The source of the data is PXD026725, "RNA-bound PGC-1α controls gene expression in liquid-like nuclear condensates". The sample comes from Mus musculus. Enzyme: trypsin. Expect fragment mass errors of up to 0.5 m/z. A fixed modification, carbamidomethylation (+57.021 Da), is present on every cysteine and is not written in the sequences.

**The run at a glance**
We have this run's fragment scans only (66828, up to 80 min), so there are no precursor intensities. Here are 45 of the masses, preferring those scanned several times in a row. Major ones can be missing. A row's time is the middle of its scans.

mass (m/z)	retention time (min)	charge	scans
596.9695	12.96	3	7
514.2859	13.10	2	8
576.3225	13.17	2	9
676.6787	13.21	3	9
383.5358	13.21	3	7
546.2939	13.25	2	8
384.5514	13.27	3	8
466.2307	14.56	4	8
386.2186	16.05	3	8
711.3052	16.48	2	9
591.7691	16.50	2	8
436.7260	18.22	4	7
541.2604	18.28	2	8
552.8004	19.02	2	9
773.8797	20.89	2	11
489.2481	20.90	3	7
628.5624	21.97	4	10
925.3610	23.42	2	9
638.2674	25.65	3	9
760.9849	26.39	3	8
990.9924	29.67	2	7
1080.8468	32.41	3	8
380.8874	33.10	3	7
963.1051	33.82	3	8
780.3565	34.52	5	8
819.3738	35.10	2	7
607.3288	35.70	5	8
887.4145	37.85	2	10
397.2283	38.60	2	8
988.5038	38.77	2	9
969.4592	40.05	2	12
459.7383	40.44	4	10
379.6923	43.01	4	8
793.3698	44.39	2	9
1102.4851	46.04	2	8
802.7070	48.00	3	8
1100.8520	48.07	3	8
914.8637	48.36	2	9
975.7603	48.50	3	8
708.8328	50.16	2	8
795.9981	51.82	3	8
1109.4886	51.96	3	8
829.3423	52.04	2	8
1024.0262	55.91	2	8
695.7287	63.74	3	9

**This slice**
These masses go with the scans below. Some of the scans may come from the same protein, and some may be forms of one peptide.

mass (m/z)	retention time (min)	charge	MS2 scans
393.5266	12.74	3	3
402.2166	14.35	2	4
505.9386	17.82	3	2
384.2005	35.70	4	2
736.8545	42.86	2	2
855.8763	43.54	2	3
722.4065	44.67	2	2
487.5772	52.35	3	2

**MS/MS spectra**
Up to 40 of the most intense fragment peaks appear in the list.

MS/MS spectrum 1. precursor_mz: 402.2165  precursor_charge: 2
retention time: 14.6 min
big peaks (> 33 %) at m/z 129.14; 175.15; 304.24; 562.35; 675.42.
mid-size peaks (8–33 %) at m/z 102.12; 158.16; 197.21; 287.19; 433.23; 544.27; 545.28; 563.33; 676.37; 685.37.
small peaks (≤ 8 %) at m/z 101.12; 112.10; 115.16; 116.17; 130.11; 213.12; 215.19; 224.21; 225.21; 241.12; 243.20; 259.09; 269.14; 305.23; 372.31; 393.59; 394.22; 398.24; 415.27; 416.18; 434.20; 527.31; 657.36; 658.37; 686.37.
Plausible peptides:
- AGLQTADK (confidence 75%)
- QSAQELK (confidence 15%)
The fragments do not clearly separate these candidates.
Annotation (top candidate): a2 (101.12), b2 (129.14), b3-H2O (224.21), y4-H2O (416.18), y5-H2O (544.27), y5 (562.35), y5 isotope (563.33), y6-NH3 (658.37), y6 (675.42), y6 isotope (676.37)

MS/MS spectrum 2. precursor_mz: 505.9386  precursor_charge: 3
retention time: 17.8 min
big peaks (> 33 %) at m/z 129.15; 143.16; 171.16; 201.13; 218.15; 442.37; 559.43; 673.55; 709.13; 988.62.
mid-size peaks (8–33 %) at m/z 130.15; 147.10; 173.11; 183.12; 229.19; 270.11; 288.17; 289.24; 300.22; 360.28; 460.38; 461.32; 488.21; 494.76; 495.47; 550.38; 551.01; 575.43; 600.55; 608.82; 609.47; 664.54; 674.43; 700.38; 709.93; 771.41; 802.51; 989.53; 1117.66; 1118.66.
Plausible peptides:
- VAEVEGEKVDNKAK (confidence 99%)
Protein: Mitochondrial proton/calcium exchanger protein (Letm1, Q9Z2I0)
Annotation: y1-H2O (129.15), a2 (143.16), y1 (147.10), b2 (171.16), y2-NH3 (201.13), y2 (218.15), y5++ (288.17), b3 (300.22), y4-H2O (442.37), y4 (460.38), y9++ (494.76), y10-H2O++ (550.38), y10++ (559.43), y5 (575.43), y11++ (608.82), y12-H2O++ (664.54), y12++ (673.55), y6 (674.43), y13++ (709.13), y7 (802.51), y9 (988.62), y9 isotope (989.53), y10 (1117.66), y10 isotope (1118.66)

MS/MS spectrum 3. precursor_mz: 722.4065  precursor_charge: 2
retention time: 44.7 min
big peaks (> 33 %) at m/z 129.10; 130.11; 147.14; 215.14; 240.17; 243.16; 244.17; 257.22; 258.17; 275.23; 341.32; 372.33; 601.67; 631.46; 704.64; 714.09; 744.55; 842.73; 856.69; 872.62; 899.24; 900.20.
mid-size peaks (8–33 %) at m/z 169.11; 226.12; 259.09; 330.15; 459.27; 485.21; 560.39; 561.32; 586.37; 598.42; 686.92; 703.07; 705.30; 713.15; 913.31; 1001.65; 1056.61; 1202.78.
Plausible peptides:
- ELKEIAEDKIQK (confidence 90%)
Protein: Transforming acidic coiled-coil-containing protein 3 (Tacc3, Q9JJ11)
Annotation: y1-H2O (129.10), y1 (147.14), a2 (215.14), b2-NH3 (226.12), b2 (243.16), y2-H2O (257.22), y2 (275.23), y10++ (601.67), y5 (631.46), precursor-H2O++ (713.15), b9 (1056.61)

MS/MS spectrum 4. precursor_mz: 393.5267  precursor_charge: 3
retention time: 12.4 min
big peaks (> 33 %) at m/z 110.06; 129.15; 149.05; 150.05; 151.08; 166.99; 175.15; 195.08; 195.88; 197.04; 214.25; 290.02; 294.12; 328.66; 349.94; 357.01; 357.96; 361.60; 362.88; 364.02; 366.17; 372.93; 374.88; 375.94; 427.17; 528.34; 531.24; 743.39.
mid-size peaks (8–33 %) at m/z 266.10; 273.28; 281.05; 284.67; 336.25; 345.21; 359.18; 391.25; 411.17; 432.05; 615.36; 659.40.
Plausible peptides:
- QLGHQSTHRD (confidence 99%)
Protein: BTB/POZ domain-containing adapter for CUL3-mediated RhoA degradation protein 2 (Tnfaip1, O70479)
Annotation: imm H (110.06), a2 or y3++ (214.25), b3-H2O (281.05), y2 (290.02), y9-H2O+++ or y9-NH3+++ (345.21), y3 (427.17), y7-H2O++ or y7-NH3++ (432.05), y4 (528.34), y5 (615.36), y6 (743.39)

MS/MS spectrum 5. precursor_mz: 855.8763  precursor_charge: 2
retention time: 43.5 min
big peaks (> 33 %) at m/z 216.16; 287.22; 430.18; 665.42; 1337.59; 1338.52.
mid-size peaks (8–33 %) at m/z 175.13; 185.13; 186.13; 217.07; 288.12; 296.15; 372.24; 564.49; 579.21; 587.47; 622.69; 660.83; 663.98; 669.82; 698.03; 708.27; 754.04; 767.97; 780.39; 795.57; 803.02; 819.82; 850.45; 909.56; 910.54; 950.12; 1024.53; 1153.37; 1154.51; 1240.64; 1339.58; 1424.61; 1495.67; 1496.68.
Plausible peptides:
- SQASPSEDEDTFELR (confidence 99%)
Protein: BTB/POZ domain-containing adapter for CUL3-mediated RhoA degradation protein 2 (Tnfaip1, O70479)
Annotation: y1 (175.13), b2 (216.16), b3 (287.22), y4 (564.49), y5 (665.42), y6 (780.39), y7 (909.56), y8 (1024.53), y10 (1240.64), y11 (1337.59), y11 isotope (1338.52), y12 (1424.61), y13 (1495.67), y13 isotope (1496.68)

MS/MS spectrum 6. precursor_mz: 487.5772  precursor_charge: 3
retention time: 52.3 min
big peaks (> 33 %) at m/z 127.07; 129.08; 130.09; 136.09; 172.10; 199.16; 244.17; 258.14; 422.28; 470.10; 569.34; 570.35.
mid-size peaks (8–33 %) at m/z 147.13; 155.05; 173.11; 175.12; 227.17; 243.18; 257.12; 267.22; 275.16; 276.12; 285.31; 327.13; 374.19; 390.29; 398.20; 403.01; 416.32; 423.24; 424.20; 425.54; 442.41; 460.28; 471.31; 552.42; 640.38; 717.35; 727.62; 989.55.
Plausible peptides:
- GNATKDFSAFFQK (confidence 99%)
Protein: Mitochondrial proton/calcium exchanger protein (Letm1, Q9Z2I0)
Annotation: y1-H2O (129.08), y1 (147.13), b2-NH3 (155.05), b2 (172.10), b3 (243.18), y2-H2O (257.12), y2-NH3 (258.14), y2 (275.16), y4++ or b6-H2O++ (285.31), b4-NH3 (327.13), y3 (422.28), y3 isotope (423.24), y4 (569.34), y5 (640.38), b7-NH3 (717.35), y8 (989.55)

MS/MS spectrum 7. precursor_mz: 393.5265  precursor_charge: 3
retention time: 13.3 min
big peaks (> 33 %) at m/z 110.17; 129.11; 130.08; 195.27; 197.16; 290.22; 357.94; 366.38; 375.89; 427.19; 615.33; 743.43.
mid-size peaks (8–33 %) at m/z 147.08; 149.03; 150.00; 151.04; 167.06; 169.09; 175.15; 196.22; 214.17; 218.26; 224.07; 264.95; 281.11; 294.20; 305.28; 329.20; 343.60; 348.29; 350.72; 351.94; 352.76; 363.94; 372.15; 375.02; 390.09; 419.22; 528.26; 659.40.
The same precursor as scan 4. Recurring here: that scan's y2, y3, y4, y5 and y6.
Plausible peptides:
- QLGHQSTHRD (confidence 99%)
Protein: BTB/POZ domain-containing adapter for CUL3-mediated RhoA degradation protein 2 (Tnfaip1, O70479)
Annotation: imm H (110.17), a2 or y3++ (214.17), b2-H2O (224.07), y4++ (264.95), b3-H2O (281.11), y2 (290.22), y7+++ (294.20), y6++ (372.15), b4-NH3 (419.22), y3 (427.19), y4 (528.26), y5 (615.33), y6 (743.43)

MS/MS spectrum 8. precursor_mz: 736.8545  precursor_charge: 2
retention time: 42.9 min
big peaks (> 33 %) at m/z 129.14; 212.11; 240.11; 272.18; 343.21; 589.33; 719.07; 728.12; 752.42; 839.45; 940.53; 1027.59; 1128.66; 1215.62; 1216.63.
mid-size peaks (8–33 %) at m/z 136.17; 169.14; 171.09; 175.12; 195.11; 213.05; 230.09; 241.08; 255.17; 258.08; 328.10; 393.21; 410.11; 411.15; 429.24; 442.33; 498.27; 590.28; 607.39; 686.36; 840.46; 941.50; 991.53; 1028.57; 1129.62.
Plausible peptides: unknown

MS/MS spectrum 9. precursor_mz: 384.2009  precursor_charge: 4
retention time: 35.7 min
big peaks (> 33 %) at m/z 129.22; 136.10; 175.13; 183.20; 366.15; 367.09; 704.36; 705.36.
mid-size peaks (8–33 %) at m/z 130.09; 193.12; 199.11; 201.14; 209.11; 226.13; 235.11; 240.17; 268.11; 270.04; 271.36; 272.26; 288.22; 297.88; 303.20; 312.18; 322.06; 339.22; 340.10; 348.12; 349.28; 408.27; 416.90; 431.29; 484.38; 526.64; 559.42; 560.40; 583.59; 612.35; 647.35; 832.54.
Plausible peptides:
- DGVPIGYKGSTFHR (confidence 99%)
Protein: Peptidyl-prolyl cis-trans isomerase H (Ppih, Q9D868)
Annotation: imm Y (136.10), y1 (175.13), y2 (312.18), y7++ (416.90), y9++ (526.64), y4 (560.40), y10++ (583.59), y5 (647.35), y6 (704.36), y6 isotope (705.36), y7 (832.54)

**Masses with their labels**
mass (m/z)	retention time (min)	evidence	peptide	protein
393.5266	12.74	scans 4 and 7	QLGHQSTHRD	Tnfaip1
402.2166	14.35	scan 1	AGLQTADK (uncertain)	-
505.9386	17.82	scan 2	VAEVEGEKVDNKAK	Letm1
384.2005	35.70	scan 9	DGVPIGYKGSTFHR	Ppih
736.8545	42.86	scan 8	unlabelled	-
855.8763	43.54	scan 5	SQASPSEDEDTFELR	Tnfaip1
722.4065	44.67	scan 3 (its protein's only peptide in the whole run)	ELKEIAEDKIQK	Tacc3 (rests on one peptide)
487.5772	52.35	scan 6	GNATKDFSAFFQK	Letm1

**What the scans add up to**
- Scans 2 and 6: 2 peptides of Mitochondrial proton/calcium exchanger protein (Letm1, Q9Z2I0). These scans cover residues 279-291 and 451-464 of its 738 residues.
- Scans 4, 5 and 7: 2 peptides of BTB/POZ domain-containing adapter for CUL3-mediated RhoA degradation protein 2 (Tnfaip1, O70479). These scans cover residues 275-289 and 307-316 of its 316 residues.